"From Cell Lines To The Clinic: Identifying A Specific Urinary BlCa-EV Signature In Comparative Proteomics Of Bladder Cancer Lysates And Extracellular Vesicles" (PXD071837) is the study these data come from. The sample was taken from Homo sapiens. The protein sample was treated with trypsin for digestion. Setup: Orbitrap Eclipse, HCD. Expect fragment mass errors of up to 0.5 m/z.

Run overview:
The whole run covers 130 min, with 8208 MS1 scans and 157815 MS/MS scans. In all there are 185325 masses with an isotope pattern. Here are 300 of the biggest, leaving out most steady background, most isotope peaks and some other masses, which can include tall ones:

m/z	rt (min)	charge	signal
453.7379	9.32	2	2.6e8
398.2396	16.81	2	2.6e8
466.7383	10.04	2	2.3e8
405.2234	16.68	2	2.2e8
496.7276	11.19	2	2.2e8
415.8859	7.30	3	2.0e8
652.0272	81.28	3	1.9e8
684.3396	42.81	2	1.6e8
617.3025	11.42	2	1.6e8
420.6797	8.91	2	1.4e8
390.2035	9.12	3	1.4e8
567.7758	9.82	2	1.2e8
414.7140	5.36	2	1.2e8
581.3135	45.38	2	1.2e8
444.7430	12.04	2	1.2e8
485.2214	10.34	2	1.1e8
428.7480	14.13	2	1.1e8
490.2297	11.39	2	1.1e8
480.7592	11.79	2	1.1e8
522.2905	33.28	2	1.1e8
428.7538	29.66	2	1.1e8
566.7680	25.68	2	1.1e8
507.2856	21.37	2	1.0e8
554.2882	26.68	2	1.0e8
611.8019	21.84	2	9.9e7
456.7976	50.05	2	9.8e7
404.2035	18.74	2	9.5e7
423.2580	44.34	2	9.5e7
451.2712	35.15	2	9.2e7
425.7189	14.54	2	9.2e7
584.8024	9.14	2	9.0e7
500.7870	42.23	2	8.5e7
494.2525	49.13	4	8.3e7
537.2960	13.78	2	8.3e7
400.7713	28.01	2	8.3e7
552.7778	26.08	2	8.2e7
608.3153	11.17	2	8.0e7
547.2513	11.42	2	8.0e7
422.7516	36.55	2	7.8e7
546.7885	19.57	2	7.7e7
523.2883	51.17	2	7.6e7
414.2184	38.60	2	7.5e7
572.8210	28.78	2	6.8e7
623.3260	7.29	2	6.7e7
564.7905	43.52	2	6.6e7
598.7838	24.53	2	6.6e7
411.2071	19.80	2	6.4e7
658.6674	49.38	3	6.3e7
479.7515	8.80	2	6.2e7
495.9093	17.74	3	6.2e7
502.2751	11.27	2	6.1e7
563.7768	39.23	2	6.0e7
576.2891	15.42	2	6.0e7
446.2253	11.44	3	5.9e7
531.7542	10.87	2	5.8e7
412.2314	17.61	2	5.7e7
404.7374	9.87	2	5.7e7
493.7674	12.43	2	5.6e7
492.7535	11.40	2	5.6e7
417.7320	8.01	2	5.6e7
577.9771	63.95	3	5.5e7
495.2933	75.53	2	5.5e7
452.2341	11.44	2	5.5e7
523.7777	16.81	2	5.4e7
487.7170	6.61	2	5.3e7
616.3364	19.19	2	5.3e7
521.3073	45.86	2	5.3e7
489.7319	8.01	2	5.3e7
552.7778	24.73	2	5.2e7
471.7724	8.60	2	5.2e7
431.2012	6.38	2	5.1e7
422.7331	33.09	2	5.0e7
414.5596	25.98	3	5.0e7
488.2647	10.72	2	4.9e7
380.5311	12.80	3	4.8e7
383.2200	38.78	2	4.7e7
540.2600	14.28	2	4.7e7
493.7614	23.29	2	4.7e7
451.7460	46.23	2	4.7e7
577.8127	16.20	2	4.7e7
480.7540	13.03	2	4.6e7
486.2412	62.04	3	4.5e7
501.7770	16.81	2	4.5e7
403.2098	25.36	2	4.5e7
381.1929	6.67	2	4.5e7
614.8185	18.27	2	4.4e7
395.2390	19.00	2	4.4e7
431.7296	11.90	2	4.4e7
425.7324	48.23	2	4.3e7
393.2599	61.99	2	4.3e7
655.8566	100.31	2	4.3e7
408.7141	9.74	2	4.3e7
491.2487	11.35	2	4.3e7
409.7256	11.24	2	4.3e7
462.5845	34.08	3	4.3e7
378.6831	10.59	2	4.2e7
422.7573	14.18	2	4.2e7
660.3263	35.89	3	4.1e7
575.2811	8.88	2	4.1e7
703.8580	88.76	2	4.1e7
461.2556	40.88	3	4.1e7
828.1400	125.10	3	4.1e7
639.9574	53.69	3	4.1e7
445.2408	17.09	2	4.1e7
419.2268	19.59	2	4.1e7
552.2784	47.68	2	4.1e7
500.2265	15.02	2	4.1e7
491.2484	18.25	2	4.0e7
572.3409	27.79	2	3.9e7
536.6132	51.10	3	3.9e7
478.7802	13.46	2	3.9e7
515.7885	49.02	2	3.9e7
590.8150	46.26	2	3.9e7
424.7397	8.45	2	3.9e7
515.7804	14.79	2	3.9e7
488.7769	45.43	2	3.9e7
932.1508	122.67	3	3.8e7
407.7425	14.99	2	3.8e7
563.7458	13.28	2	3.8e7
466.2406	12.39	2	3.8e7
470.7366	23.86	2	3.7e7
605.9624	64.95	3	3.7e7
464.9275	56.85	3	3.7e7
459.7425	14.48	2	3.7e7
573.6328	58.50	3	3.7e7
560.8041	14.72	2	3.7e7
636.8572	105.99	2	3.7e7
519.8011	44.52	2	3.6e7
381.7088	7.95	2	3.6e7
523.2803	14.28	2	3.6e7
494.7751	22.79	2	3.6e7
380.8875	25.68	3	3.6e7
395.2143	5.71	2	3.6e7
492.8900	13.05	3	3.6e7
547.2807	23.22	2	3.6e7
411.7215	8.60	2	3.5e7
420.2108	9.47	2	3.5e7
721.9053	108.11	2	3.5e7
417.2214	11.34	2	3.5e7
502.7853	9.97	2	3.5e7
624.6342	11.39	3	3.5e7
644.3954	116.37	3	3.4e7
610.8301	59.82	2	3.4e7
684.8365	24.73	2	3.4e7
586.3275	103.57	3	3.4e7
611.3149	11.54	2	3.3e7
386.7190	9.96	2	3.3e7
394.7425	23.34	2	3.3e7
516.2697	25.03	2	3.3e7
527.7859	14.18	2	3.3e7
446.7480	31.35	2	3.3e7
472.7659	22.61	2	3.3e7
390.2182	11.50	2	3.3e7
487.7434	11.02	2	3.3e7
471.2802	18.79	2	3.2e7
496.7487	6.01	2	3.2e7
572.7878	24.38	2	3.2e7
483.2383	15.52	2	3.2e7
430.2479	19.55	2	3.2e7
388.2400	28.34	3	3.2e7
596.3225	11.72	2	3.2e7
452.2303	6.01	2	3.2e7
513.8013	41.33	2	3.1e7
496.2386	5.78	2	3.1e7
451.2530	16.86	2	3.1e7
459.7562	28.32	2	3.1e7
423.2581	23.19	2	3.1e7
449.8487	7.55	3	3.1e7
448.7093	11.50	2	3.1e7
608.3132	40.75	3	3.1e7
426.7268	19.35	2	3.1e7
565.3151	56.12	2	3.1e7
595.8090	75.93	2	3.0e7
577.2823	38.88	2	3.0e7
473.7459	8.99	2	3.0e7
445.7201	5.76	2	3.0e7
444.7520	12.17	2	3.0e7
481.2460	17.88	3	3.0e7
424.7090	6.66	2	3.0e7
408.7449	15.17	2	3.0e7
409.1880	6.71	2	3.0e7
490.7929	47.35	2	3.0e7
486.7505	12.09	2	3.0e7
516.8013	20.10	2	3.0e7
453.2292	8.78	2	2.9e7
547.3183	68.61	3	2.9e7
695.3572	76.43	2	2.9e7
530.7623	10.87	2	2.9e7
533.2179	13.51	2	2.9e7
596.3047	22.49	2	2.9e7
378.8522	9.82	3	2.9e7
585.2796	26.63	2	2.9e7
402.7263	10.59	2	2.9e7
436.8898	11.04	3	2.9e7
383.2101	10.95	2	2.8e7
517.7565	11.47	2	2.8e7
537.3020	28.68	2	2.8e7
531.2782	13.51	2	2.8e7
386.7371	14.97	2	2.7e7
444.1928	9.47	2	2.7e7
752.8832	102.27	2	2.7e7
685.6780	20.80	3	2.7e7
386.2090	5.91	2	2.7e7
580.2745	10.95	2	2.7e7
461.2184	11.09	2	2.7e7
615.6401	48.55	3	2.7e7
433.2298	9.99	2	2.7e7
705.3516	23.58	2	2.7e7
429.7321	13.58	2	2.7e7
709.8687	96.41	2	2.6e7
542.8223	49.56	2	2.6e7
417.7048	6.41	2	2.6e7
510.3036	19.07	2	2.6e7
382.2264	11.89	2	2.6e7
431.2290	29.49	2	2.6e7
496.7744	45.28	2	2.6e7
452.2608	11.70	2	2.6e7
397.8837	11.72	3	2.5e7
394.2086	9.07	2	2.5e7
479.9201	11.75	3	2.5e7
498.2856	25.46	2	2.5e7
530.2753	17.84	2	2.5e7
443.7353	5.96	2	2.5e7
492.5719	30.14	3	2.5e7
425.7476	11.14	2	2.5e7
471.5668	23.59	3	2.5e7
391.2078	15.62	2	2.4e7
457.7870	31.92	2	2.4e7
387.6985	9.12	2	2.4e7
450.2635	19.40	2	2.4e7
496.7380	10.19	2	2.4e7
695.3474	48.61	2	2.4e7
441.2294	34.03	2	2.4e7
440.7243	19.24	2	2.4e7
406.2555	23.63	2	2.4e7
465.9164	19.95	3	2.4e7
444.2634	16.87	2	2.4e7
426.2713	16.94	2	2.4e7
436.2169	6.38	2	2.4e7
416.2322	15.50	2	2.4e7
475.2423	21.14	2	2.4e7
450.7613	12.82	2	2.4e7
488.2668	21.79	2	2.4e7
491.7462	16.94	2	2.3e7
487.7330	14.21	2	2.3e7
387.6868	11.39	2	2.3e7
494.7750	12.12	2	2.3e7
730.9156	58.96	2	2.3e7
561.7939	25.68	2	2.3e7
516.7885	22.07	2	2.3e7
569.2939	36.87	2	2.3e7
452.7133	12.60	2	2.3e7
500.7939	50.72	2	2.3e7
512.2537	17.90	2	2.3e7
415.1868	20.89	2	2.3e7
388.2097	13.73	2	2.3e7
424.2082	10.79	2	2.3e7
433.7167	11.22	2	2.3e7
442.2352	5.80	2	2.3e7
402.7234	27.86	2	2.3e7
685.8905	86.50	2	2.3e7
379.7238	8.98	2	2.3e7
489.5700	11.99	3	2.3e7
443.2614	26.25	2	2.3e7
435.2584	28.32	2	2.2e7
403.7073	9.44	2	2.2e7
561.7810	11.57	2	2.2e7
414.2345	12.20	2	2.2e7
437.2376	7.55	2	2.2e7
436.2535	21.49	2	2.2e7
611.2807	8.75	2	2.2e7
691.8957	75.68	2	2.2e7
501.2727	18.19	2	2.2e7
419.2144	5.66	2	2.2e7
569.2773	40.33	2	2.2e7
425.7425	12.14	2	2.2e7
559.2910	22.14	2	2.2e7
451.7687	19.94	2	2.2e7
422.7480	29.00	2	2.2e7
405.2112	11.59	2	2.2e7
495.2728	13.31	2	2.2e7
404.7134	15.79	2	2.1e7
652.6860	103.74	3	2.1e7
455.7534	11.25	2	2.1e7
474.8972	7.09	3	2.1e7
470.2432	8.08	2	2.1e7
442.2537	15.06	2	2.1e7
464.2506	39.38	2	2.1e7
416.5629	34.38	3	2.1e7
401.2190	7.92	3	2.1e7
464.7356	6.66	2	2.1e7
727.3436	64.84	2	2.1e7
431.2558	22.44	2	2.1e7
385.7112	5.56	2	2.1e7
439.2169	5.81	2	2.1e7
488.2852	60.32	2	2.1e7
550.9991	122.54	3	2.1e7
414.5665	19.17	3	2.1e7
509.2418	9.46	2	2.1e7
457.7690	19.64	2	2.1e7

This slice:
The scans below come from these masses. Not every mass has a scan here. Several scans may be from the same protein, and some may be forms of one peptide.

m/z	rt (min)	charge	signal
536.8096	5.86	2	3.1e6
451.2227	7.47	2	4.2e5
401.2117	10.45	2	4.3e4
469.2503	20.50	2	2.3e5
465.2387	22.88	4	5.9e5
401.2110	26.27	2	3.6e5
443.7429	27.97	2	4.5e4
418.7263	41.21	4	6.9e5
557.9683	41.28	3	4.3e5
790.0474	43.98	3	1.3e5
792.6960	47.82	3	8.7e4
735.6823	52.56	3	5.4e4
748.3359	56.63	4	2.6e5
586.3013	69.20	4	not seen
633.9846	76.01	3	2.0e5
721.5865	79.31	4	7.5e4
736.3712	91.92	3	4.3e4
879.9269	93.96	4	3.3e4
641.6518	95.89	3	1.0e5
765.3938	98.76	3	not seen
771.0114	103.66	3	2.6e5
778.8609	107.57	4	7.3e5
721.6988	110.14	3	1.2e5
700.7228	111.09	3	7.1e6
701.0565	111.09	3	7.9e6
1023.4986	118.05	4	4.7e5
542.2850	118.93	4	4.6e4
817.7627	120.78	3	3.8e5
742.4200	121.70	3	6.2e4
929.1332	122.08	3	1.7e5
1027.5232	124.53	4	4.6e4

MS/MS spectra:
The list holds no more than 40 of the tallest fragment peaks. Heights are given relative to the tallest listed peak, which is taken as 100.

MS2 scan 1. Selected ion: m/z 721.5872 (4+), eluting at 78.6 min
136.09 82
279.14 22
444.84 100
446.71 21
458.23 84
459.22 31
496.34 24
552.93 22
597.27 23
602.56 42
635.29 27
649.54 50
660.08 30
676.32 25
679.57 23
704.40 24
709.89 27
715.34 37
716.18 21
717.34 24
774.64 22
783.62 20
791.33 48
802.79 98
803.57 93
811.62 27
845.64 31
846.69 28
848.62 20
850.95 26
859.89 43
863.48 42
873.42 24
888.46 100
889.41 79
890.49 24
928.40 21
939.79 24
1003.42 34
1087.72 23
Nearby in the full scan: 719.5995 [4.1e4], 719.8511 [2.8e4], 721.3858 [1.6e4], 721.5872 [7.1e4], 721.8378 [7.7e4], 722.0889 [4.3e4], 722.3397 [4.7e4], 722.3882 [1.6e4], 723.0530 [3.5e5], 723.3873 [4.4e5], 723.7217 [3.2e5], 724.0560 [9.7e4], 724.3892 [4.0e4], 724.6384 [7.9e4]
Candidates:
- TLVRPSEHALVDNDGLYDPDCDPEGR | secure
Protein: Tumor-associated calcium signal transducer 2 (TACSTD2, P09758)
Matched peaks: Y immonium = 136.09 | y8++ = 444.84 | y4 = 458.23 | y4 iso1 = 459.22 | b9++ = 496.34 | b10++ = 552.93 | b11++ = 602.56 | b12++ = 660.08 | y6 = 676.32 | b14++ = 774.64 | y14++ or b7 = 783.62 | y7 = 791.33 | b15++ = 802.79 | b16++ = 859.89 | y8 = 888.46 | y25+++ = 928.40 | y9 = 1003.42 | b10-NH3 = 1087.72

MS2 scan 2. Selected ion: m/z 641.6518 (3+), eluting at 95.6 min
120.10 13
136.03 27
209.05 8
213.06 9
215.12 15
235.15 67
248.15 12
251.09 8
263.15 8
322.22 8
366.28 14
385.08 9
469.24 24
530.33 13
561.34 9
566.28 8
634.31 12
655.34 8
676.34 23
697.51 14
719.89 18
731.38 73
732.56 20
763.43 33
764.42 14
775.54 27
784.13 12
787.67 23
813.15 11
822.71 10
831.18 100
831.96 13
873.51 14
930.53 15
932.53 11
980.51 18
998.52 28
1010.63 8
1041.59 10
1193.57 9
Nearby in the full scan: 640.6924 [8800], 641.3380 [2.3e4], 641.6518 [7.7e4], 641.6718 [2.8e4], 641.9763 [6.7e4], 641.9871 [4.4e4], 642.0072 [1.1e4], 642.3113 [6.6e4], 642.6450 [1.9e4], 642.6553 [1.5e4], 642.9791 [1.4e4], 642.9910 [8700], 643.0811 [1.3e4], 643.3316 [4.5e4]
Candidates:
- DFSTYRPLPDPSVWSR | probable
Protein: Myogenesis-regulating glycosidase (MYORG, Q6NSJ0)
Matched peaks: F immonium = 120.10 | Y immonium = 136.03 | a2 = 235.15 | b2 = 263.15 | a3 = 322.22 | y6++ = 366.28 | b9-H2O++ or y4-NH3 = 530.33 | y5 = 634.31 | y11++ = 655.34 | y6 = 731.38 | y6 iso1 = 732.56 | y13++ = 787.67 | y14++ = 831.18 | b8 = 980.51

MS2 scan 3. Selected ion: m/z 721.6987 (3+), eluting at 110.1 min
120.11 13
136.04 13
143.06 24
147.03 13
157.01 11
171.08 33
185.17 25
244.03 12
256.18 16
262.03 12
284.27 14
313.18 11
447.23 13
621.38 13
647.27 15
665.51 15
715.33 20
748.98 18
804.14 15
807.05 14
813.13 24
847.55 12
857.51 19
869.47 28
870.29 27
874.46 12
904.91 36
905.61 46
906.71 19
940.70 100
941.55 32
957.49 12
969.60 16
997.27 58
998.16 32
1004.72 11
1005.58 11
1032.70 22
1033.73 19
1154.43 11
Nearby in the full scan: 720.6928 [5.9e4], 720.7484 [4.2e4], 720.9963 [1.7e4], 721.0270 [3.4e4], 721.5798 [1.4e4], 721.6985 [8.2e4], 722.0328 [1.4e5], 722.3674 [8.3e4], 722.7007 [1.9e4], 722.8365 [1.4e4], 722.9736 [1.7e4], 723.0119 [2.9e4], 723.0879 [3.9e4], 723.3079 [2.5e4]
Candidates: no peptide assigned

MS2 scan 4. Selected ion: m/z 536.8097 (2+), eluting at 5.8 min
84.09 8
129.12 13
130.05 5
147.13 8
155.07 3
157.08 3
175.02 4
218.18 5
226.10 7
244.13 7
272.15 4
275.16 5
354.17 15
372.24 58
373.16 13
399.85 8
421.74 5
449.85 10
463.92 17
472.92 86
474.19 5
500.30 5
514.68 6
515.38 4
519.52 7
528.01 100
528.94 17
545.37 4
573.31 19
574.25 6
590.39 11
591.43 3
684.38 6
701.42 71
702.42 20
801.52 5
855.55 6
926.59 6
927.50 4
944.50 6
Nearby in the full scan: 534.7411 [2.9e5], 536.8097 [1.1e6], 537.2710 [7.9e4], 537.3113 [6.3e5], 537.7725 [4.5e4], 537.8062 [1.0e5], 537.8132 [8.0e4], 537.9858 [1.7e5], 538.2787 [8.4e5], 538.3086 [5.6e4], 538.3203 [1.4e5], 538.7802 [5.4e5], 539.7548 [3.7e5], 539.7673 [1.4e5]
Candidates:
- QATARTVTPK | favoured
- KLEEQARAK | outside chance
The evidence is split between these peptides.
Protein: Growth/differentiation factor 5 (GDF5, P43026), if the peptide is right
Matched peaks (first sequence): y1-H2O = 129.12 | y1 = 147.13 | y2-H2O = 226.10 | y2 = 244.13 | b4-H2O = 354.17 | b4 = 372.24 | b4 iso1 = 373.16 | b9++ or y9-H2O++ = 463.92 | y9++ = 472.92 | a5 = 500.30 | precursor-H2O++ = 528.01 | y5 = 545.37 | y6-NH3 = 684.38 | y6 = 701.42 | y6 iso1 = 702.42 | a8 = 801.52 | y8-H2O = 855.55 | y9 = 944.50

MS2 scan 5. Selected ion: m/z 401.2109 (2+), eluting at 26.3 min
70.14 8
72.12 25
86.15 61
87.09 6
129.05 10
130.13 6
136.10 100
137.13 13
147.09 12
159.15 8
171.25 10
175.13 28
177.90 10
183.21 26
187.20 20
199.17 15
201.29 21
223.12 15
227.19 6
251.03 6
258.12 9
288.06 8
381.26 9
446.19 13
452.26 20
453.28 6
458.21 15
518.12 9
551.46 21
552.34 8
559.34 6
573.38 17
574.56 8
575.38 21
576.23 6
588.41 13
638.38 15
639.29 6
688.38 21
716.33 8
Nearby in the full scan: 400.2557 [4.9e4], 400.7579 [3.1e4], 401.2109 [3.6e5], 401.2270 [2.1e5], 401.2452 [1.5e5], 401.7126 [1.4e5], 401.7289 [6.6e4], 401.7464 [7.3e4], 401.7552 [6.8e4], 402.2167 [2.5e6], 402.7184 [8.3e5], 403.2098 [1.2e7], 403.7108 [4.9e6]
Candidates:
- YSVASFK | probable
Protein: Myogenesis-regulating glycosidase (MYORG, Q6NSJ0)
Matched peaks: V immonium = 72.12 | y1-H2O = 129.05 | y1 = 147.09 | a2 = 223.12 | b2 = 251.03 | y3 = 381.26 | y4 = 452.26 | y4 iso1 = 453.28 | y5 = 551.46 | y5 iso1 = 552.34 | y6 = 638.38 | y6 iso1 = 639.29

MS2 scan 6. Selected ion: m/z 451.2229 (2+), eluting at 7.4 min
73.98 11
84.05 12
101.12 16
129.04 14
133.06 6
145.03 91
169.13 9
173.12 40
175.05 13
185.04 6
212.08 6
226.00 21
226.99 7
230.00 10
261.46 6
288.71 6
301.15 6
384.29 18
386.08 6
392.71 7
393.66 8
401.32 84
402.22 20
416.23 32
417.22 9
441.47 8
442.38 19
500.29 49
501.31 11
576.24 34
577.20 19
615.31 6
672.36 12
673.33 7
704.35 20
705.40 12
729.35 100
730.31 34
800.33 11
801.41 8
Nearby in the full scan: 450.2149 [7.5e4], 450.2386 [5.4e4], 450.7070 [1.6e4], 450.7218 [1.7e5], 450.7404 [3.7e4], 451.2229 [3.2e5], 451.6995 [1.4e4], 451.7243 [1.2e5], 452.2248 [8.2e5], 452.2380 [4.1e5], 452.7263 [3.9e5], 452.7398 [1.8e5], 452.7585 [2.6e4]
Candidates:
- TAGGDVPER | secure
Protein: Myogenesis-regulating glycosidase (MYORG, Q6NSJ0)
Matched peaks: a1 = 73.98 | a2 = 145.03 | b2 = 173.12 | y1 = 175.05 | b3-H2O = 212.08 | b3 = 230.00 | y3-NH3 or b5-H2O = 384.29 | y3 = 401.32 | b5 = 402.22 | precursor-H2O++ = 442.38 | y4 = 500.29 | y5 = 615.31 | y6 = 672.36 | y7 = 729.35 | y7 iso1 = 730.31 | y8 = 800.33

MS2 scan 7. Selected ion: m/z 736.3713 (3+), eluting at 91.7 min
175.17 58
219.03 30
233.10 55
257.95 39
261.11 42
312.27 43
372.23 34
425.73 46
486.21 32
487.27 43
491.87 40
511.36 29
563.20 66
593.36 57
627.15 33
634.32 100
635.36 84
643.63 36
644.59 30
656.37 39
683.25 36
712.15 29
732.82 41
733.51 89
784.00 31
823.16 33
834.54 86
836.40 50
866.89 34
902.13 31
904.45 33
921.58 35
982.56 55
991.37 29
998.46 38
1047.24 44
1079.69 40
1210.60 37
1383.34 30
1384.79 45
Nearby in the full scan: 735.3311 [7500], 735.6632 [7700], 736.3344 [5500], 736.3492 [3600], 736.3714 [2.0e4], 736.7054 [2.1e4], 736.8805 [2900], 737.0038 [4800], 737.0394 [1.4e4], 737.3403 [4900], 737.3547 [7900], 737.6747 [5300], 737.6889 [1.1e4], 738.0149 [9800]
Candidates:
- TPLLSSLSATSNNSTVAC[Carbamidomethyl]IDR | probable
Protein: Epidermal growth factor receptor (EGFR, P00533)
Matched peaks: y1 = 175.17 | b3 = 312.27 | b10++ = 486.21 | y4 = 563.20 | y5 = 634.32 | b7 = 712.15 | y6 = 733.51 | b17++ = 823.16 | y7 = 834.54 | y8 = 921.58

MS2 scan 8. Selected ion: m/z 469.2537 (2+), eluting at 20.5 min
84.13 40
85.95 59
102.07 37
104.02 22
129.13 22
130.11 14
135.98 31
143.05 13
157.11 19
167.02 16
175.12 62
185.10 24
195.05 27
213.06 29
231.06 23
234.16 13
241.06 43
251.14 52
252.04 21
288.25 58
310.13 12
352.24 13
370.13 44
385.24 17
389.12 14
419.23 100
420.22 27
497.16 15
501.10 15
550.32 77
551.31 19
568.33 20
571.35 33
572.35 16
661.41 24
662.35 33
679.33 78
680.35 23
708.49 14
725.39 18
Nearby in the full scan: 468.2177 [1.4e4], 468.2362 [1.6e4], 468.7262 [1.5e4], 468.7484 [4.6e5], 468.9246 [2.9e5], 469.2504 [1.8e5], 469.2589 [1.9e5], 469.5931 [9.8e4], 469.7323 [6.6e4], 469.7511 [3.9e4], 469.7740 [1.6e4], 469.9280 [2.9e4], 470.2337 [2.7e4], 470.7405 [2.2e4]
Candidates:
- TQHWPIR | secure
Protein: Myogenesis-regulating glycosidase (MYORG, Q6NSJ0)
Matched peaks: L/I immonium = 85.95 | y1-H2O = 157.11 | y1 = 175.12 | b2-NH3 = 213.06 | y2 = 288.25 | y3 = 385.24 | y4 = 571.35 | y4 iso1 = 572.35 | y5 = 708.49

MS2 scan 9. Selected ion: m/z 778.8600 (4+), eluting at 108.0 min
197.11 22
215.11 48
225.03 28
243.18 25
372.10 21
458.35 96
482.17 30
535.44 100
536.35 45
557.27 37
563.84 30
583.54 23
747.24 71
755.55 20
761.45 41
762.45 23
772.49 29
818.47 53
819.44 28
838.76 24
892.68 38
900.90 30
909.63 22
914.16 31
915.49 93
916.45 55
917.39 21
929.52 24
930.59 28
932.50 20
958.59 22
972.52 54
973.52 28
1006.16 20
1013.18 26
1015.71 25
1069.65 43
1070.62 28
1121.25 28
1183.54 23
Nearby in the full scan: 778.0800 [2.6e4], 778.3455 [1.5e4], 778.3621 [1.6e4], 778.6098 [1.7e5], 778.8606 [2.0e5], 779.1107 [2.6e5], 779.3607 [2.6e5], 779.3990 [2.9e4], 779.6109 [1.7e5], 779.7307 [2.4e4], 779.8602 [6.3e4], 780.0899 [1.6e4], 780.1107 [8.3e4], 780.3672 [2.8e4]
Candidates: no reliable match

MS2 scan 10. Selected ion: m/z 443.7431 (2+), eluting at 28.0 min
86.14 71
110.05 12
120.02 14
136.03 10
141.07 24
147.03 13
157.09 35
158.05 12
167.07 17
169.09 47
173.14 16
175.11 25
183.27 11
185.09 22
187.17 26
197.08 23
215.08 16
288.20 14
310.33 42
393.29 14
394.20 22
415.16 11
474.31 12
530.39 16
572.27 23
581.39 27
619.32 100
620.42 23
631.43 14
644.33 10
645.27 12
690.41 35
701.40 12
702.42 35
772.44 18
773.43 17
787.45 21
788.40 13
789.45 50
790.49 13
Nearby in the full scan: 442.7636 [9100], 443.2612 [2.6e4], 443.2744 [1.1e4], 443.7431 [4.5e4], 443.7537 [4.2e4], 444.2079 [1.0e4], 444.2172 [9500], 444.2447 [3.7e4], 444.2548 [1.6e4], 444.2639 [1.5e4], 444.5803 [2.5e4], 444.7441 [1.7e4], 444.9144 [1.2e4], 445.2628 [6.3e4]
Candidates:
- VPAPEAFR | secure
Protein: Myogenesis-regulating glycosidase (MYORG, Q6NSJ0)
Matched peaks: F immonium = 120.02 | y1-H2O = 157.09 | a2 = 169.09 | y1 = 175.11 | b2 = 197.08 | y5++ = 310.33 | y3 = 393.29 | y7++ = 394.20 | y5 = 619.32 | y5 iso1 = 620.42 | y6 = 690.41 | y7 = 787.45 | y7 iso1 = 788.40

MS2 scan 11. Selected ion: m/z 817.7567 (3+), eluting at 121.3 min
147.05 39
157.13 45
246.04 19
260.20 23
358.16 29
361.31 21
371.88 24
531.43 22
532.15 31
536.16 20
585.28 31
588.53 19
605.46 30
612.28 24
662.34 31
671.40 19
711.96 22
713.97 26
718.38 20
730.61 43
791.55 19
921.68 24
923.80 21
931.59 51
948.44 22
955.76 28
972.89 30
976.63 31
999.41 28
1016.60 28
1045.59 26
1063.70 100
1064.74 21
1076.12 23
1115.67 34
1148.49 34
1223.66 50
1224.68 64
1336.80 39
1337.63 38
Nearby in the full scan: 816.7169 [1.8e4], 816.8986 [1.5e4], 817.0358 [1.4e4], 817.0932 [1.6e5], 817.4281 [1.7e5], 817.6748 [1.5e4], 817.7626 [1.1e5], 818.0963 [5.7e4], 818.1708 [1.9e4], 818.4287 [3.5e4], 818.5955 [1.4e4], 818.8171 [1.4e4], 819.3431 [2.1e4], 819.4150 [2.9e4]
Candidates:
- ALSGGLYPVSAVLC[Carbamidomethyl]DDDIMLTIK | secure
Protein: Ornithine aminotransferase, mitochondrial (OAT, P04181)
Matched peaks: y1 = 147.05 | a2 = 157.13 | y2 = 260.20 | y3 = 361.31 | y5-NH3 = 588.53 | y5 = 605.46 | y10++ = 612.28 | b7 = 662.34 | y6 or y12++ = 718.38 | b18++ = 923.80 | y8-NH3 = 931.59 | y8 = 948.44 | b11 = 1016.60 | y9-H2O = 1045.59 | y9 = 1063.70 | y9 iso1 = 1064.74 | b12 = 1115.67 | y10 = 1223.66 | y11 = 1336.80 | y11 iso1 = 1337.63

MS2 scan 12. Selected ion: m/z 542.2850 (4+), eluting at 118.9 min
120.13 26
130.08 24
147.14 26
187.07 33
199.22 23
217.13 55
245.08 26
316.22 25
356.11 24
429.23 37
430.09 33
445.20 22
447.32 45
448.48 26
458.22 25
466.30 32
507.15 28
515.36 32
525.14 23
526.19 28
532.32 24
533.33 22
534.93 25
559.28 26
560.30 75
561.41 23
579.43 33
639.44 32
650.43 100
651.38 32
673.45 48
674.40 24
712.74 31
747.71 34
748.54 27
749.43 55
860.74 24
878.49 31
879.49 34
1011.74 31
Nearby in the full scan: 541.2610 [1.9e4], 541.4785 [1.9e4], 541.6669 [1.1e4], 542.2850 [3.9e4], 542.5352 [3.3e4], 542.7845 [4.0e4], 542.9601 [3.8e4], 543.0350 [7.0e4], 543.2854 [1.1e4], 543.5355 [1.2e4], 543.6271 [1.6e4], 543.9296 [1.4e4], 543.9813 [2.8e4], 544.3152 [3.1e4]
Candidates: unassigned

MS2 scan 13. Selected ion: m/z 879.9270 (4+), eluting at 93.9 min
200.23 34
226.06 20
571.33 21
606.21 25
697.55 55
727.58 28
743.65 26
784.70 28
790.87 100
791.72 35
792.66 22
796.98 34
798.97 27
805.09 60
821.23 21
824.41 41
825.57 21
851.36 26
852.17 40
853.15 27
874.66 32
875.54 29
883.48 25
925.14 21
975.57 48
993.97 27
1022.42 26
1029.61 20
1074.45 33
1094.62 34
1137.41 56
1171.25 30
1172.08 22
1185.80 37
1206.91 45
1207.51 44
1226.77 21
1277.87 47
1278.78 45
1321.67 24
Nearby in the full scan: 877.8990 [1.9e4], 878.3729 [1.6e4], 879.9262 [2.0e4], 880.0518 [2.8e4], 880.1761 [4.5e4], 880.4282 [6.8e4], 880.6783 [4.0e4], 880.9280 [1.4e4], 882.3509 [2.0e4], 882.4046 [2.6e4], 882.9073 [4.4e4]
Candidates:
- LSTMQDSLSPSPPVSSHPLDGDGHVSLETVSPDK | uncertain
Protein: Huntingtin (HTT, P42858), if the peptide is right
Matched peaks: y11++ = 606.21 | y23+++ = 790.87 | y25+++ = 852.17 | y17++ = 883.48 | b18++ = 925.14 | y9 = 975.57 | y10 = 1074.45 | y22++ = 1137.41 | y23++ = 1185.80 | y25++ = 1277.87

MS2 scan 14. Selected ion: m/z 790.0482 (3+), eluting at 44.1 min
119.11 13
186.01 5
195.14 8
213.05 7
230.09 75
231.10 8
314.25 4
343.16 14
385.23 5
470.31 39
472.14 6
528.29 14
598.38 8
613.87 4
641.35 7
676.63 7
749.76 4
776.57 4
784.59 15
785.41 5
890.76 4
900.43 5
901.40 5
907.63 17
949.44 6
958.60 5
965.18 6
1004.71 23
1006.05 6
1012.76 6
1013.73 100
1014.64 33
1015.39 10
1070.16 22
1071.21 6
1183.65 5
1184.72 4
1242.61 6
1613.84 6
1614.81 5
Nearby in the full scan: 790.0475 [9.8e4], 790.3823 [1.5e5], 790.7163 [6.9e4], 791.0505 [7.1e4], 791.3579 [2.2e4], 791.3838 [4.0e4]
Candidates:
- TQIPDTVN[Deamidated]GGNSGNLDGEKPPEK | probable
Protein: Ras-related protein Rab-27B (RAB27B, O00194)
Matched peaks: b2-NH3 = 213.05 | b2 = 230.09 | b3 = 343.16 | y4 = 470.31 | y5 = 598.38 | y15++ = 749.76 | y7 = 784.59 | y7 iso1 = 785.41 | y18++ = 907.63 | y19++ = 965.18 | y20-H2O++ = 1004.71 | y9 = 1012.76 | y20++ = 1013.73 | y21++ = 1070.16 | y11 = 1183.65 | y11 iso1 = 1184.72 | b13 = 1242.61 | y16 = 1613.84 | y16 iso1 = 1614.81

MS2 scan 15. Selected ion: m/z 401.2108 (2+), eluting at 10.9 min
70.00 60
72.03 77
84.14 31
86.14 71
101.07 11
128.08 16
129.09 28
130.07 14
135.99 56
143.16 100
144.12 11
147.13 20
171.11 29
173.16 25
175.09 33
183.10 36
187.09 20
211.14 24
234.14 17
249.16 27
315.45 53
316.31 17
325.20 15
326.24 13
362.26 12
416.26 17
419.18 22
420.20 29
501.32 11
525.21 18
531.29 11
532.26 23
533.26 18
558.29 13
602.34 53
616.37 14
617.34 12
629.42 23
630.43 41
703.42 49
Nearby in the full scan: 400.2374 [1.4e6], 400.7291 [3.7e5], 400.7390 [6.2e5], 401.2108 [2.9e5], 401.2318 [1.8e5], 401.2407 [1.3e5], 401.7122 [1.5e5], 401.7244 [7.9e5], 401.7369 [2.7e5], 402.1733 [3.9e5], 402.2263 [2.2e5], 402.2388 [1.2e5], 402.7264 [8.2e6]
Candidates: unassigned

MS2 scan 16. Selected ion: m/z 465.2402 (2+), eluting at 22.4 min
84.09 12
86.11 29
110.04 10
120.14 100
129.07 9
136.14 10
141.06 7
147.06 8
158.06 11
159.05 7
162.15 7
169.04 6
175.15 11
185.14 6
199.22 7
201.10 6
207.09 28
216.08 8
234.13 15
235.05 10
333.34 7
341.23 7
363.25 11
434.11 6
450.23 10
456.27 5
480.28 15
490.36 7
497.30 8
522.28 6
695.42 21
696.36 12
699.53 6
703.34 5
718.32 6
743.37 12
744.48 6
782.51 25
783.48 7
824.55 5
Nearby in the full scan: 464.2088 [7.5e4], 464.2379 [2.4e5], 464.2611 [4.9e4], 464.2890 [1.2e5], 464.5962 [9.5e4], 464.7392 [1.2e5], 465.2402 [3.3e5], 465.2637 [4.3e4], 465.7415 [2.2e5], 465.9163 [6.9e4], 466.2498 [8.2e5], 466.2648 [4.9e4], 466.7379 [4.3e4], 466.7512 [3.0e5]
Candidates:
- FSSQFVSK | probable
Protein: SUN domain-containing protein 1 (SUN1, O94901)
Matched peaks: y1-H2O = 129.07 | y1 = 147.06 | a2 = 207.09 | y2-H2O = 216.08 | y2 = 234.13 | y3 = 333.34 | b4 = 450.23 | precursor-H2O++ = 456.27 | y4 = 480.28 | y6 = 695.42 | b6 = 696.36 | y7 = 782.51

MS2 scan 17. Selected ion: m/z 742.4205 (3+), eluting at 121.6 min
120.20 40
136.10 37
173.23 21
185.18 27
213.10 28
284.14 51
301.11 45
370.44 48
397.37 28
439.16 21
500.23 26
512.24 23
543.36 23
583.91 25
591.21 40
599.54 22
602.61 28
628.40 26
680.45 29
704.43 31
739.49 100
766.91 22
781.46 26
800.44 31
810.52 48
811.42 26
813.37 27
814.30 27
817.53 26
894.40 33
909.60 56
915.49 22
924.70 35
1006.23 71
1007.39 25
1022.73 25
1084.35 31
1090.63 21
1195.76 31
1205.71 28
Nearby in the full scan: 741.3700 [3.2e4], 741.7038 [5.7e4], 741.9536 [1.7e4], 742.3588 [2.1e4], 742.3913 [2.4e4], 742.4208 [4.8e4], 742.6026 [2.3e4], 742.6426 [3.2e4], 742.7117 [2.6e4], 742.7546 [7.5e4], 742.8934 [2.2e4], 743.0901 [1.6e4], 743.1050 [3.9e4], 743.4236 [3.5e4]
Candidates:
- IDSQFLIGDTLLVAPVLEPGK | secure
Protein: Myogenesis-regulating glycosidase (MYORG, Q6NSJ0)
Matched peaks: F immonium = 120.20 | y3 = 301.11 | y7++ = 370.44 | y10++ = 512.24 | y5 = 543.36 | b5 = 591.21 | b11++ = 602.61 | b6 = 704.43 | y7 = 739.49 | b7-NH3 = 800.44 | y8 = 810.52 | y8 iso1 = 811.42 | b7 = 817.53 | y9 = 909.60 | y10 = 1022.73 | b10 = 1090.63

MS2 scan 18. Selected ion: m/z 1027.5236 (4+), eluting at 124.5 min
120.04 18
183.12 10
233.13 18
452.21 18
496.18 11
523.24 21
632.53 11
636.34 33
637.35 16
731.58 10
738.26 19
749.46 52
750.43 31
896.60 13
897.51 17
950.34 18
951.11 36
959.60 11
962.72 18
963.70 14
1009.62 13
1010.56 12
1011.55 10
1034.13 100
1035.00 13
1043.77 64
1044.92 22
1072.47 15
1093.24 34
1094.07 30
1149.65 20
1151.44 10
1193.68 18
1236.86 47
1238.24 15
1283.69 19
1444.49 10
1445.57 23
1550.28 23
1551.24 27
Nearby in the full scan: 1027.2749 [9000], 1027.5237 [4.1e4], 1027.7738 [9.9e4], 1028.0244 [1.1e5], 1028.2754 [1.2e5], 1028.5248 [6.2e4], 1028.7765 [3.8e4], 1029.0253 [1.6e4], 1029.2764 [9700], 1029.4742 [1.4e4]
Candidates:
- FLPSGPIALLPLSDTLSSLVWSTSHEHAAELVSMDEEK | probable
Protein: Ubiquinone biosynthesis monooxygenase COQ6, mitochondrial (COQ6, Q9Y2Z9)
Matched peaks: F immonium = 120.04 | a2 = 233.13 | y6 = 738.26 | b9 = 896.60 | y8 = 950.34 | b10 = 1009.62 | y18++ = 1043.77 | y19++ = 1093.24 | y20++ = 1149.65 | y22++ = 1236.86

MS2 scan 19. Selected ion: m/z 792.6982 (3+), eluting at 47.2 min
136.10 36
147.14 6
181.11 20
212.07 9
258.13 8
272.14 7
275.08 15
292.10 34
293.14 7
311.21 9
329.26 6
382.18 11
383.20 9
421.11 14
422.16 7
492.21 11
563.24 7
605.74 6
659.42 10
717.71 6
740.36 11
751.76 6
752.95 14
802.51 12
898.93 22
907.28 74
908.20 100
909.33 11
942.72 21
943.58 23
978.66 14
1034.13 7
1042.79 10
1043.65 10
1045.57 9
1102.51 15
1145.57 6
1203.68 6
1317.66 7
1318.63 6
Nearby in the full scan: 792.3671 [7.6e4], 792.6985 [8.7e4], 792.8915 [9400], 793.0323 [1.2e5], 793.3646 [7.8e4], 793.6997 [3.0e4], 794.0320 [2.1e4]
Candidates:
- YQEAAPN[Deamidated]VANNTGPHAASC[Carbamidomethyl]FGAK | uncertain
- YQEAAPNVAN[Deamidated]NTGPHAASC[Carbamidomethyl]FGAK | outside chance
- YQEAAPNVANNTGPHAASC[Carbamidomethyl]FGAK as its M+1 isotope | outside chance
- YQEAAPNVANN[Deamidated]TGPHAASC[Carbamidomethyl]FGAK | outside chance
Protein: Catenin delta-1 (CTNND1, O60716)
Matched peaks (first sequence): Y immonium = 136.10 | y1 = 147.14 | y3-NH3 = 258.13 | y3 or b2-NH3 = 275.08 | b2 = 292.10 | b3 = 421.11 | b4 = 492.21 | b5 = 563.24 | y13++ = 659.42 | y7 = 740.36 | y15++ = 751.76 | y18++ = 907.28 | y19++ = 942.72 | y20++ = 978.66 | y21-H2O++ = 1034.13 | y21++ or b20-H2O++ = 1042.79 | y10 = 1045.57 | y11 = 1102.51 | a11 = 1145.57 | y12 = 1203.68 | y13 = 1317.66 | y13 iso1 = 1318.63

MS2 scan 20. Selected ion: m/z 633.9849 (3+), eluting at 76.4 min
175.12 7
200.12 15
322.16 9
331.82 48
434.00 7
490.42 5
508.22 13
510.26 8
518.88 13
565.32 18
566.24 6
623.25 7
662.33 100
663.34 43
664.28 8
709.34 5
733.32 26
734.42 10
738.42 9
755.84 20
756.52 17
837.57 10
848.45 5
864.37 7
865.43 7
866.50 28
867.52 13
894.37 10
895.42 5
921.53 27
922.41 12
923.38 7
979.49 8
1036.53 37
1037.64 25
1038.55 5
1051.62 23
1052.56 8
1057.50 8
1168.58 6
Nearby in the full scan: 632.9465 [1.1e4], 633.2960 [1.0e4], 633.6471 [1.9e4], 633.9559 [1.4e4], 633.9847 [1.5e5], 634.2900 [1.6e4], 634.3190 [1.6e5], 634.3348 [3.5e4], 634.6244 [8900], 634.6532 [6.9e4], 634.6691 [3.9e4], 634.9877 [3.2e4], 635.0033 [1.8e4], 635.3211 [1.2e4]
Candidates:
- VSAHITEQLGMAPGGEFR | secure
Protein: TraB domain-containing protein (TRABD, Q9H4I3)
Matched peaks: y1 = 175.12 | y2 = 322.16 | y6++ = 331.82 | y4 = 508.22 | b10-NH3++ or b10-H2O++ = 510.26 | b10++ = 518.88 | y5 = 565.32 | y5 iso1 = 566.24 | y6 = 662.33 | y6 iso1 = 663.34 | y7 = 733.32 | y7 iso1 = 734.42 | b7 = 738.42 | y8 = 864.37 | b8 = 866.50 | b8 iso1 = 867.52 | y9 = 921.53 | y9 iso1 = 922.41 | b9 = 979.49 | b10 = 1036.53 | b10 iso1 = 1037.64

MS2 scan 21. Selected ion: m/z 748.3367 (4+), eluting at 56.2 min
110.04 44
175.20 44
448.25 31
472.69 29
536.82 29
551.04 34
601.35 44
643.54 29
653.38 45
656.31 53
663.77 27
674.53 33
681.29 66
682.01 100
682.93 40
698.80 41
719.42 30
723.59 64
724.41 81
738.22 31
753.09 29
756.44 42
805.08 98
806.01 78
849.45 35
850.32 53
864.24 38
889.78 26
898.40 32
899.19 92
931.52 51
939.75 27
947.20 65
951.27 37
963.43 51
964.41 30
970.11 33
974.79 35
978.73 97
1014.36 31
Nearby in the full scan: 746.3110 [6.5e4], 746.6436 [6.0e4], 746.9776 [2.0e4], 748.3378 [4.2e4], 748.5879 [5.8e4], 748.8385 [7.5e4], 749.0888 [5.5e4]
Candidates:
- TPEGRAS[Phospho]PAPGSGHPEGPGAHLDMNSLDR | uncertain
- T[Phospho]PEGRASPAPGSGHPEGPGAHLDMNSLDR | outside chance
The peaks do not settle the modification site.
Protein: Mitochondrial import receptor subunit TOM70 (TOMM70, O94826), if the peptide is right
Matched peaks (first sequence): H immonium = 110.04 | y1 = 175.20 | y15+++ or b16+++ = 536.82 | y12++ = 663.77 | b7-H3PO4 = 681.29 | y20+++ or b22-H3PO4+++ = 682.01 | y22+++ = 738.22 | b23+++ = 753.09 | y14++ = 756.44 | y15++ or b16++ = 805.08 | b9-H3PO4 = 849.45 | y7 = 850.32 | b28+++ = 939.75 | b9 = 947.20 | y8 = 963.43 | y8 iso1 = 964.41 | b21++ = 1014.36

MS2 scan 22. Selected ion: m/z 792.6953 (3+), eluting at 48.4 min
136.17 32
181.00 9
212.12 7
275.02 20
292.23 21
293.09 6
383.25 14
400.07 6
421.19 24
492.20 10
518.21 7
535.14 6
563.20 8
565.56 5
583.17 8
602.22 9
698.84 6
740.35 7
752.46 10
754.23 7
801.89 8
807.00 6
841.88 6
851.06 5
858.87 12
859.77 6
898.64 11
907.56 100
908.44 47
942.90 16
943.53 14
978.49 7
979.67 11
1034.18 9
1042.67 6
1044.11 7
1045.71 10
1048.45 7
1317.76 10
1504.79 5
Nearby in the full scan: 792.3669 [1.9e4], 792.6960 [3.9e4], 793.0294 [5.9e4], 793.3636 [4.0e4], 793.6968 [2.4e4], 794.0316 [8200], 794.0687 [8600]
Candidates:
- YQEAAPNVAN[Deamidated]NTGPHAASC[Carbamidomethyl]FGAK | uncertain
- YQEAAPNVANN[Deamidated]TGPHAASC[Carbamidomethyl]FGAK | uncertain
The peaks do not settle the modification site.
Protein: Catenin delta-1 (CTNND1, O60716)
Matched peaks (first sequence): Y immonium = 136.17 | y3 or b2-NH3 = 275.02 | b2 = 292.23 | b3 = 421.19 | b4 = 492.20 | b5 = 563.20 | y12++ = 602.22 | y7 = 740.35 | y15++ = 752.46 | y16++ = 801.89 | y17++ = 858.87 | y18++ = 907.56 | y19++ = 942.90 | y21-H2O++ = 1034.18 | y10 = 1045.71 | y13 = 1317.76

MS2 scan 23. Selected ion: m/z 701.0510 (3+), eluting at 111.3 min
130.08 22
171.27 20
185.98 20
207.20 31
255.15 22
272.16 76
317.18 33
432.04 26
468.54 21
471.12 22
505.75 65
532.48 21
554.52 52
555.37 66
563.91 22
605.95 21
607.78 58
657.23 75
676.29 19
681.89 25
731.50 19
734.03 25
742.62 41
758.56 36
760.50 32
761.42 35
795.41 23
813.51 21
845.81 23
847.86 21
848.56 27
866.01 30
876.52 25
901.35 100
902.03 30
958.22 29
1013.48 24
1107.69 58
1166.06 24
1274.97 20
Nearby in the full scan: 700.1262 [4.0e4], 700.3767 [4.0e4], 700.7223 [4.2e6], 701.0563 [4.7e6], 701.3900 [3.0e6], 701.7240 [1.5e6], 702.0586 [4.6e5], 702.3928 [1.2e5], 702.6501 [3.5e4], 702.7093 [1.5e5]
Candidates:
- WLAVDYEN[Deamidated]VRPDIVLLGK | uncertain
Protein: Ornithine aminotransferase, mitochondrial (OAT, P04181), if the peptide is right
Matched peaks: y1-NH3 = 130.08 | y2-H2O or b3++ = 185.98 | a2 = 272.16 | y3 = 317.18 | y9++ = 505.75 | y10++ = 555.37 | y15++ = 866.01 | y16++ = 901.35 | y17++ = 958.22

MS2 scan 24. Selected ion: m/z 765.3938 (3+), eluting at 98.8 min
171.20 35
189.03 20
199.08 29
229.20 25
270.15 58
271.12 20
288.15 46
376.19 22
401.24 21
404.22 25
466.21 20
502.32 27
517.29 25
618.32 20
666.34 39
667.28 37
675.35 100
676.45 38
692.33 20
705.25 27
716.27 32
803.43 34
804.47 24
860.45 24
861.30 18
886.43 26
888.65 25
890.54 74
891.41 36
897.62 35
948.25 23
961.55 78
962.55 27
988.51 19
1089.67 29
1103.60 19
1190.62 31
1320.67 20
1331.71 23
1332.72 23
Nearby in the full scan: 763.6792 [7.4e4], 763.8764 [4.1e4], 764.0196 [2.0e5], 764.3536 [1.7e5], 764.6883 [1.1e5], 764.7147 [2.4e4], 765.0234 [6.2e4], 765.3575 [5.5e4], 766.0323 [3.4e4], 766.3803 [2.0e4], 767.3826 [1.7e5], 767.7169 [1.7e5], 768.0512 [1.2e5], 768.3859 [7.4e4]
Candidates: unassigned

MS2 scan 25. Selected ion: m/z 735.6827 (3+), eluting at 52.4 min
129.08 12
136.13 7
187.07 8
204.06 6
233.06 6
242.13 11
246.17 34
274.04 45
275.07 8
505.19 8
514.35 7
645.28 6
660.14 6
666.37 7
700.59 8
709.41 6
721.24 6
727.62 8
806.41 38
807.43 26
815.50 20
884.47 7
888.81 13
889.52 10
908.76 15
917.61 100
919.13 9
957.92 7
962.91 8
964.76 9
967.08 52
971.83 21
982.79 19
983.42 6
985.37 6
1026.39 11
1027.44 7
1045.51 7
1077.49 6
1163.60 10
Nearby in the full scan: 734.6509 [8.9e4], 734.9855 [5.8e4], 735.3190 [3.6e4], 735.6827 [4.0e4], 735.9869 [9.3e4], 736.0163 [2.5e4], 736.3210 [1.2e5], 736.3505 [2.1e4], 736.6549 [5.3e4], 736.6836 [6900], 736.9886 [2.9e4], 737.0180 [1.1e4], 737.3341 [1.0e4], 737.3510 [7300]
Candidates:
- IQPDSHSLSYGTLPDGSDSTK | probable
Protein: NIPA-like protein 2 (NIPAL2, Q9H841)
Matched peaks: y1-H2O = 129.08 | Y immonium = 136.13 | b2 = 242.13 | b13++ = 700.59 | y7 = 709.41 | y14++ = 721.24 | y8 or b15++ = 806.41 | y9 = 919.13 | y19++ = 982.79 | y11 = 1077.49

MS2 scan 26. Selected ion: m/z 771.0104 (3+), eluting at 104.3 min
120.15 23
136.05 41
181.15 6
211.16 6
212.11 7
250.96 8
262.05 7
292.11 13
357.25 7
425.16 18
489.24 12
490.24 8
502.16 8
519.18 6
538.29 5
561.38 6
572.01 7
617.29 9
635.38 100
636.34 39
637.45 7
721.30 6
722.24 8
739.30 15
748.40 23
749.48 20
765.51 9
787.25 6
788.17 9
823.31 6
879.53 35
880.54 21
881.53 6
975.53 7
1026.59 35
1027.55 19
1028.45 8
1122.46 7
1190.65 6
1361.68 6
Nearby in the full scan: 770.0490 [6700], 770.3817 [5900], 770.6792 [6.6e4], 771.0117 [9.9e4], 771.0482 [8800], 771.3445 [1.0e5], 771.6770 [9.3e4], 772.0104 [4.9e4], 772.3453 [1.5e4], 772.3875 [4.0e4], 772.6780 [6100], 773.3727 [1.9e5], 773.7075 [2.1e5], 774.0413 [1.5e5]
Candidates:
- YQTDC[Carbamidomethyl]APNN[Deamidated]GYFMIPLYDK | favoured
- YQTDC[Carbamidomethyl]APN[Deamidated]NGYFMIPLYDK | outside chance
The peaks do not settle the modification site.
Protein: BOS complex subunit NOMO2 (NOMO2, Q5JPE7) (or a close relative), if the peptide is right
Matched peaks (first sequence): F immonium = 120.15 | Y immonium = 136.05 | y2 = 262.05 | b2 = 292.11 | y3 = 425.16 | y4 = 538.29 | y5-H2O = 617.29 | y5 = 635.38 | y5 iso1 = 636.34 | b6-H2O = 721.30 | b6-NH3 = 722.24 | b6 = 739.30 | y6 = 748.40 | y13++ = 787.25 | y7 = 879.53 | y7 iso1 = 880.54 | y8 = 1026.59 | y8 iso1 = 1027.55 | b10 = 1122.46 | y11 = 1361.68

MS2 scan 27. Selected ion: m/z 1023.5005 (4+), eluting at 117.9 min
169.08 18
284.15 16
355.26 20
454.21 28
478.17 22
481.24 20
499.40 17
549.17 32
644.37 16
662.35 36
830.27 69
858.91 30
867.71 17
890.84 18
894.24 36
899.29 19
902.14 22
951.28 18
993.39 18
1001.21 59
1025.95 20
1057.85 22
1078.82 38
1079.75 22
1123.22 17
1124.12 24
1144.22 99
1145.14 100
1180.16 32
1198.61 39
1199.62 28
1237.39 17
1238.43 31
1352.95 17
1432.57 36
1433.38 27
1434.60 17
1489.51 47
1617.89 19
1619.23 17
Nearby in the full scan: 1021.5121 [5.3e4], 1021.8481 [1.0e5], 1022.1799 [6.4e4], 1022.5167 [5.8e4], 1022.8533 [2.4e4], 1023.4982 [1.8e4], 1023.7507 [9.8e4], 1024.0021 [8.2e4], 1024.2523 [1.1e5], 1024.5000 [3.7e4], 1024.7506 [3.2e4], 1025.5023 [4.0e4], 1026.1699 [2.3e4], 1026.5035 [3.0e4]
Candidates:
- ALSGGLYPVSAVLC[Carbamidomethyl]DDDIMLTIKPGEHGSTYGGNPLGC[Carbamidomethyl]R | probable
Protein: Ornithine aminotransferase, mitochondrial (OAT, P04181)
Matched peaks: b6-H2O = 481.24 | b6 = 499.40 | b7-H2O = 644.37 | b7 = 662.35 | y8 = 830.27 | y17++ = 894.24 | y25+++ = 902.14 | y9 = 993.39 | y19++ = 1001.21 | y28+++ = 1025.95 | y20++ = 1057.85 | y30+++ = 1078.82 | y21++ = 1123.22 | b22-H2O++ or y32+++ = 1144.22 | y33+++ = 1198.61 | y23++ = 1237.39 | y12 = 1238.43 | y26++ = 1432.57

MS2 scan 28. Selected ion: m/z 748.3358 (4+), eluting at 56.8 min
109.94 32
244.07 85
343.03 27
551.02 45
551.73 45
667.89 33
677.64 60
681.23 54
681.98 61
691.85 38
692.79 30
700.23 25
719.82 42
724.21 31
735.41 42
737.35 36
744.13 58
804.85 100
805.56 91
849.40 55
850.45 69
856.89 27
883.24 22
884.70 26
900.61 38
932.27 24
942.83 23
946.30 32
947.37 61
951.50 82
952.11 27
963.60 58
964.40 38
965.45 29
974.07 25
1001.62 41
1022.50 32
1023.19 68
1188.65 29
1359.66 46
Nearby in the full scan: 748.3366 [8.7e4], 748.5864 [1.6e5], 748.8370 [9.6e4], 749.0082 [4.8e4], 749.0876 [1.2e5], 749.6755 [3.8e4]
Candidates:
- TPEGRAS[Phospho]PAPGSGHPEGPGAHLDMNSLDR | probable
Protein: Mitochondrial import receptor subunit TOM70 (TOMM70, O94826)
Matched peaks: H immonium = 109.94 | b22-H3PO4+++ or y20+++ = 681.98 | precursor-H3PO4++++ = 724.21 | y6 = 735.41 | precursor-H2O++++ = 744.13 | b16++ or y15++ = 804.85 | b9-H3PO4 = 849.40 | y7 = 850.45 | b20++ = 946.30 | b9 = 947.37 | y8 = 963.60 | y19++ = 974.07 | y20++ = 1022.50 | b12 = 1188.65 | b28-H3PO4++ = 1359.66

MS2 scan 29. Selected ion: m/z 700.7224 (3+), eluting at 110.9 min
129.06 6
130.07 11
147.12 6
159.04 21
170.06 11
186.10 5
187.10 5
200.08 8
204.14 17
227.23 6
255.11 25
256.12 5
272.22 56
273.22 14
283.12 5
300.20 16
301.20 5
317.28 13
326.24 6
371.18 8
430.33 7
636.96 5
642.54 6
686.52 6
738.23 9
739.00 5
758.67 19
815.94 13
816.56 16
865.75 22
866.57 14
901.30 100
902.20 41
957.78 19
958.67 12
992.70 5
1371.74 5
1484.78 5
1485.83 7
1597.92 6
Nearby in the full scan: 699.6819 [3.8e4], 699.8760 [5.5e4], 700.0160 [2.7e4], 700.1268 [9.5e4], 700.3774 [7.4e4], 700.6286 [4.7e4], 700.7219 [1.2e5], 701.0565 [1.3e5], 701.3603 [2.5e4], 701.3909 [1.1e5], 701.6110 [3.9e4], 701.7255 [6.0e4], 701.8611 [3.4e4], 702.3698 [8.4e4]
Candidates:
- WLAVDYENVRPDIVLLGK | secure
Protein: Ornithine aminotransferase, mitochondrial (OAT, P04181)
Matched peaks: y1-H2O = 129.06 | y1-NH3 = 130.07 | y1 = 147.12 | y2-NH3 = 187.10 | y2 = 204.14 | a2 = 272.22 | b2-NH3 = 283.12 | b2 = 300.20 | y3 = 317.28 | b3 = 371.18 | y4 = 430.33 | y6 = 642.54 | y13++ = 758.67 | y14++ = 815.94 | y15++ = 865.75 | y16++ = 901.30 | y17++ = 957.78 | y9-H2O = 992.70

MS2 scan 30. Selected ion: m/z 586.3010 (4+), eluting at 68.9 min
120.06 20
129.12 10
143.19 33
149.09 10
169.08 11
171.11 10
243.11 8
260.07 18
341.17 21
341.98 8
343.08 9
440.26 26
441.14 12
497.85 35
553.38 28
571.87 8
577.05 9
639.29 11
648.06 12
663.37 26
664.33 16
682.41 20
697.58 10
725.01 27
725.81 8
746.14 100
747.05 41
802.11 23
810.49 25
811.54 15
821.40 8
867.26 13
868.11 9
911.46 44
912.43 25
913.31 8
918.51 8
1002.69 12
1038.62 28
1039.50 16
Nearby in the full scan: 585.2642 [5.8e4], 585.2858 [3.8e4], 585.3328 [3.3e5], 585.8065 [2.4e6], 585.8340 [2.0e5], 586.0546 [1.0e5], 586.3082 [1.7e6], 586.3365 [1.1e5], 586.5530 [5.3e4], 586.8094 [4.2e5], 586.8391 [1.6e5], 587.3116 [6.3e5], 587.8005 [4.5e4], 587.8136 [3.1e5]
Candidates:
- GLPAGDVLEPVQKPHEGPGEMGK | probable
Protein: Polypeptide N-acetylgalactosaminyltransferase 1 (GALNT1, Q10472)
Matched peaks: y1-H2O = 129.12 | a2 = 143.19 | b2 = 171.11 | y14+++ = 497.85 | y12++ = 648.06 | y13++ = 697.58 | y21+++ = 725.01 | y14++ = 746.14 | y15++ = 810.49 | y16++ = 867.26 | b18++ = 911.46 | y19++ = 1002.69

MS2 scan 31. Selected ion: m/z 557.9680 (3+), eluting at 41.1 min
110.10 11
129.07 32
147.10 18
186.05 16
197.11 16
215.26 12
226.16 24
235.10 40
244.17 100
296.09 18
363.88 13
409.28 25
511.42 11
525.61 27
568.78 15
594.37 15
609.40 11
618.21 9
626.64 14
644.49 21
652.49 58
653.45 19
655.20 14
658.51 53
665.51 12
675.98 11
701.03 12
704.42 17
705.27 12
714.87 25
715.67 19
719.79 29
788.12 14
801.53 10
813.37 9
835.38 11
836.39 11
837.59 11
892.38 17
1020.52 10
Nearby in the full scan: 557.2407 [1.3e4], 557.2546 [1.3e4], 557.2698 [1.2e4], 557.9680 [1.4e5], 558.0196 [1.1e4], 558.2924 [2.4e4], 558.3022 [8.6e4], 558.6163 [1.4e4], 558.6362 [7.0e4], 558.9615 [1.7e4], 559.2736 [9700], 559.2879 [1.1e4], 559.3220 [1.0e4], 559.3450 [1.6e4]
Candidates:
- PHEGPGEMGKPVVIPK | secure
Protein: Polypeptide N-acetylgalactosaminyltransferase 1 (GALNT1, Q10472)
Matched peaks: H immonium = 110.10 | y1-H2O = 129.07 | y1 = 147.10 | y2-H2O = 226.16 | b2 = 235.10 | y2 = 244.17 | b8-H2O++ = 409.28 | y12++ = 626.64 | y6 = 652.49 | y6 iso1 = 653.45 | y13++ = 655.20 | b13++ = 658.51 | b7 = 704.42 | b14++ = 714.87 | y14++ = 719.79 | y15++ = 788.12 | b8 = 835.38 | y8 = 837.59 | b9 = 892.38 | b10 = 1020.52

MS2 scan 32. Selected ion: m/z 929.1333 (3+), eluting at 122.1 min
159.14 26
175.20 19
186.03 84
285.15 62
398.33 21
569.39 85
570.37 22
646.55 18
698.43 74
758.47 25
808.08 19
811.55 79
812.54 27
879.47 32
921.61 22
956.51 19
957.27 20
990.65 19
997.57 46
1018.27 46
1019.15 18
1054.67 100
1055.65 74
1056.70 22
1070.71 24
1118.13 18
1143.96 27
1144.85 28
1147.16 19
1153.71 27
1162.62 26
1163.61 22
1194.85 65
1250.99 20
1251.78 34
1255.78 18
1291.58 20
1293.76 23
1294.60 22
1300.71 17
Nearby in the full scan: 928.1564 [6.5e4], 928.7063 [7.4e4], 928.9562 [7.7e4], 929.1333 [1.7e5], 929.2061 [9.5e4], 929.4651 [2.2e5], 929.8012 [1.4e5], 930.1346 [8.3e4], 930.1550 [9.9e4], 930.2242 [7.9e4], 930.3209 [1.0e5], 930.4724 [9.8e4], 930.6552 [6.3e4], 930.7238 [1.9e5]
Candidates:
- GQVITFLDAHC[Carbamidomethyl]EC[Carbamidomethyl]TVGWLEPLLAR | secure
Protein: Polypeptide N-acetylgalactosaminyltransferase 1 (GALNT1, Q10472)
Matched peaks: W immonium = 159.14 | y1 = 175.20 | b2 = 186.03 | b3 = 285.15 | b4 = 398.33 | y5 = 569.39 | y5 iso1 = 570.37 | y6 = 698.43 | b14-H2O++ = 808.08 | y7 = 811.55 | y7 iso1 = 812.54 | y16++ = 956.51 | y8 = 997.57 | y9 = 1054.67 | y9 iso1 = 1055.65 | y18++ = 1070.71 | y19++ = 1143.96 | y10 = 1153.71 | y20++ = 1194.85 | y21++ = 1250.99 | y22++ = 1300.71

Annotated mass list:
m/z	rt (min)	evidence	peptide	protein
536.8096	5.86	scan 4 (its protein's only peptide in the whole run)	QATARTVTPK (uncertain)	GDF5, if the peptide is right (rests on one peptide)
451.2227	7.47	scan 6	TAGGDVPER	MYORG
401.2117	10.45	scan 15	unknown	-
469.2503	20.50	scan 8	TQHWPIR	MYORG
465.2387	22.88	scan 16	FSSQFVSK	SUN1
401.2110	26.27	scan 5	YSVASFK	MYORG
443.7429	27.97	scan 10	VPAPEAFR	MYORG
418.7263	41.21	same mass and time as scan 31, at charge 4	PHEGPGEMGKPVVIPK	GALNT1
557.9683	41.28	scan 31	PHEGPGEMGKPVVIPK	GALNT1
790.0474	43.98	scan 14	TQIPDTVN[Deamidated]GGNSGNLDGEKPPEK	RAB27B
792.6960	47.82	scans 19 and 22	YQEAAPN[Deamidated]VANNTGPHAASC[Carbamidomethyl]FGAK (modification uncertain)	CTNND1
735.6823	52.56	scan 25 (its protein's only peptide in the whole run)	IQPDSHSLSYGTLPDGSDSTK	NIPAL2 (rests on one peptide)
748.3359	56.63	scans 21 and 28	TPEGRAS[Phospho]PAPGSGHPEGPGAHLDMNSLDR	TOMM70
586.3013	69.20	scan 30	GLPAGDVLEPVQKPHEGPGEMGK	GALNT1
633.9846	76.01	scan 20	VSAHITEQLGMAPGGEFR	TRABD
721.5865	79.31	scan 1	TLVRPSEHALVDNDGLYDPDCDPEGR	TACSTD2
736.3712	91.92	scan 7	TPLLSSLSATSNNSTVAC[Carbamidomethyl]IDR	EGFR
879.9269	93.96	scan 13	LSTMQDSLSPSPPVSSHPLDGDGHVSLETVSPDK (uncertain)	HTT, if the peptide is right
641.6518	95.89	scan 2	DFSTYRPLPDPSVWSR	MYORG
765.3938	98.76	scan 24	unknown	-
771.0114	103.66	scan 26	YQTDC[Carbamidomethyl]APNN[Deamidated]GYFMIPLYDK (uncertain)	NOMO2 (or a close relative), if the peptide is right
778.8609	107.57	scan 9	unknown	-
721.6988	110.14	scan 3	unknown	-
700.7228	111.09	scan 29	WLAVDYENVRPDIVLLGK	OAT
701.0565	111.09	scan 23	WLAVDYEN[Deamidated]VRPDIVLLGK (uncertain)	OAT, if the peptide is right
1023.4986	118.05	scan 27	ALSGGLYPVSAVLC[Carbamidomethyl]DDDIMLTIKPGEHGSTYGGNPLGC[Carbamidomethyl]R	OAT
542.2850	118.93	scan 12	unknown	-
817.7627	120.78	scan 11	ALSGGLYPVSAVLC[Carbamidomethyl]DDDIMLTIK	OAT
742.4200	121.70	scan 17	IDSQFLIGDTLLVAPVLEPGK	MYORG
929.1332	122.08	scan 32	GQVITFLDAHC[Carbamidomethyl]EC[Carbamidomethyl]TVGWLEPLLAR	GALNT1
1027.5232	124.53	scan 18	FLPSGPIALLPLSDTLSSLVWSTSHEHAAELVSMDEEK	COQ6

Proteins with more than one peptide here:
- Scans 2, 5, 6, 8, 10 and 17: 6 peptides of Myogenesis-regulating glycosidase (MYORG, Q6NSJ0). These scans cover residues 193-199, 307-314, 455-461, 473-488, 563-571 and 650-670 of its 714 residues.
- Scans 11, 27 and 29: 3 peptides of Ornithine aminotransferase, mitochondrial (OAT, P04181). These scans cover residues 275-331 of its 439 residues. Scan 23 may belong here too.
- Scans 30, 31 and 32: 3 peptides of Polypeptide N-acetylgalactosaminyltransferase 1 (GALNT1, Q10472). These scans cover residues 41-69 and 202-225 of its 559 residues.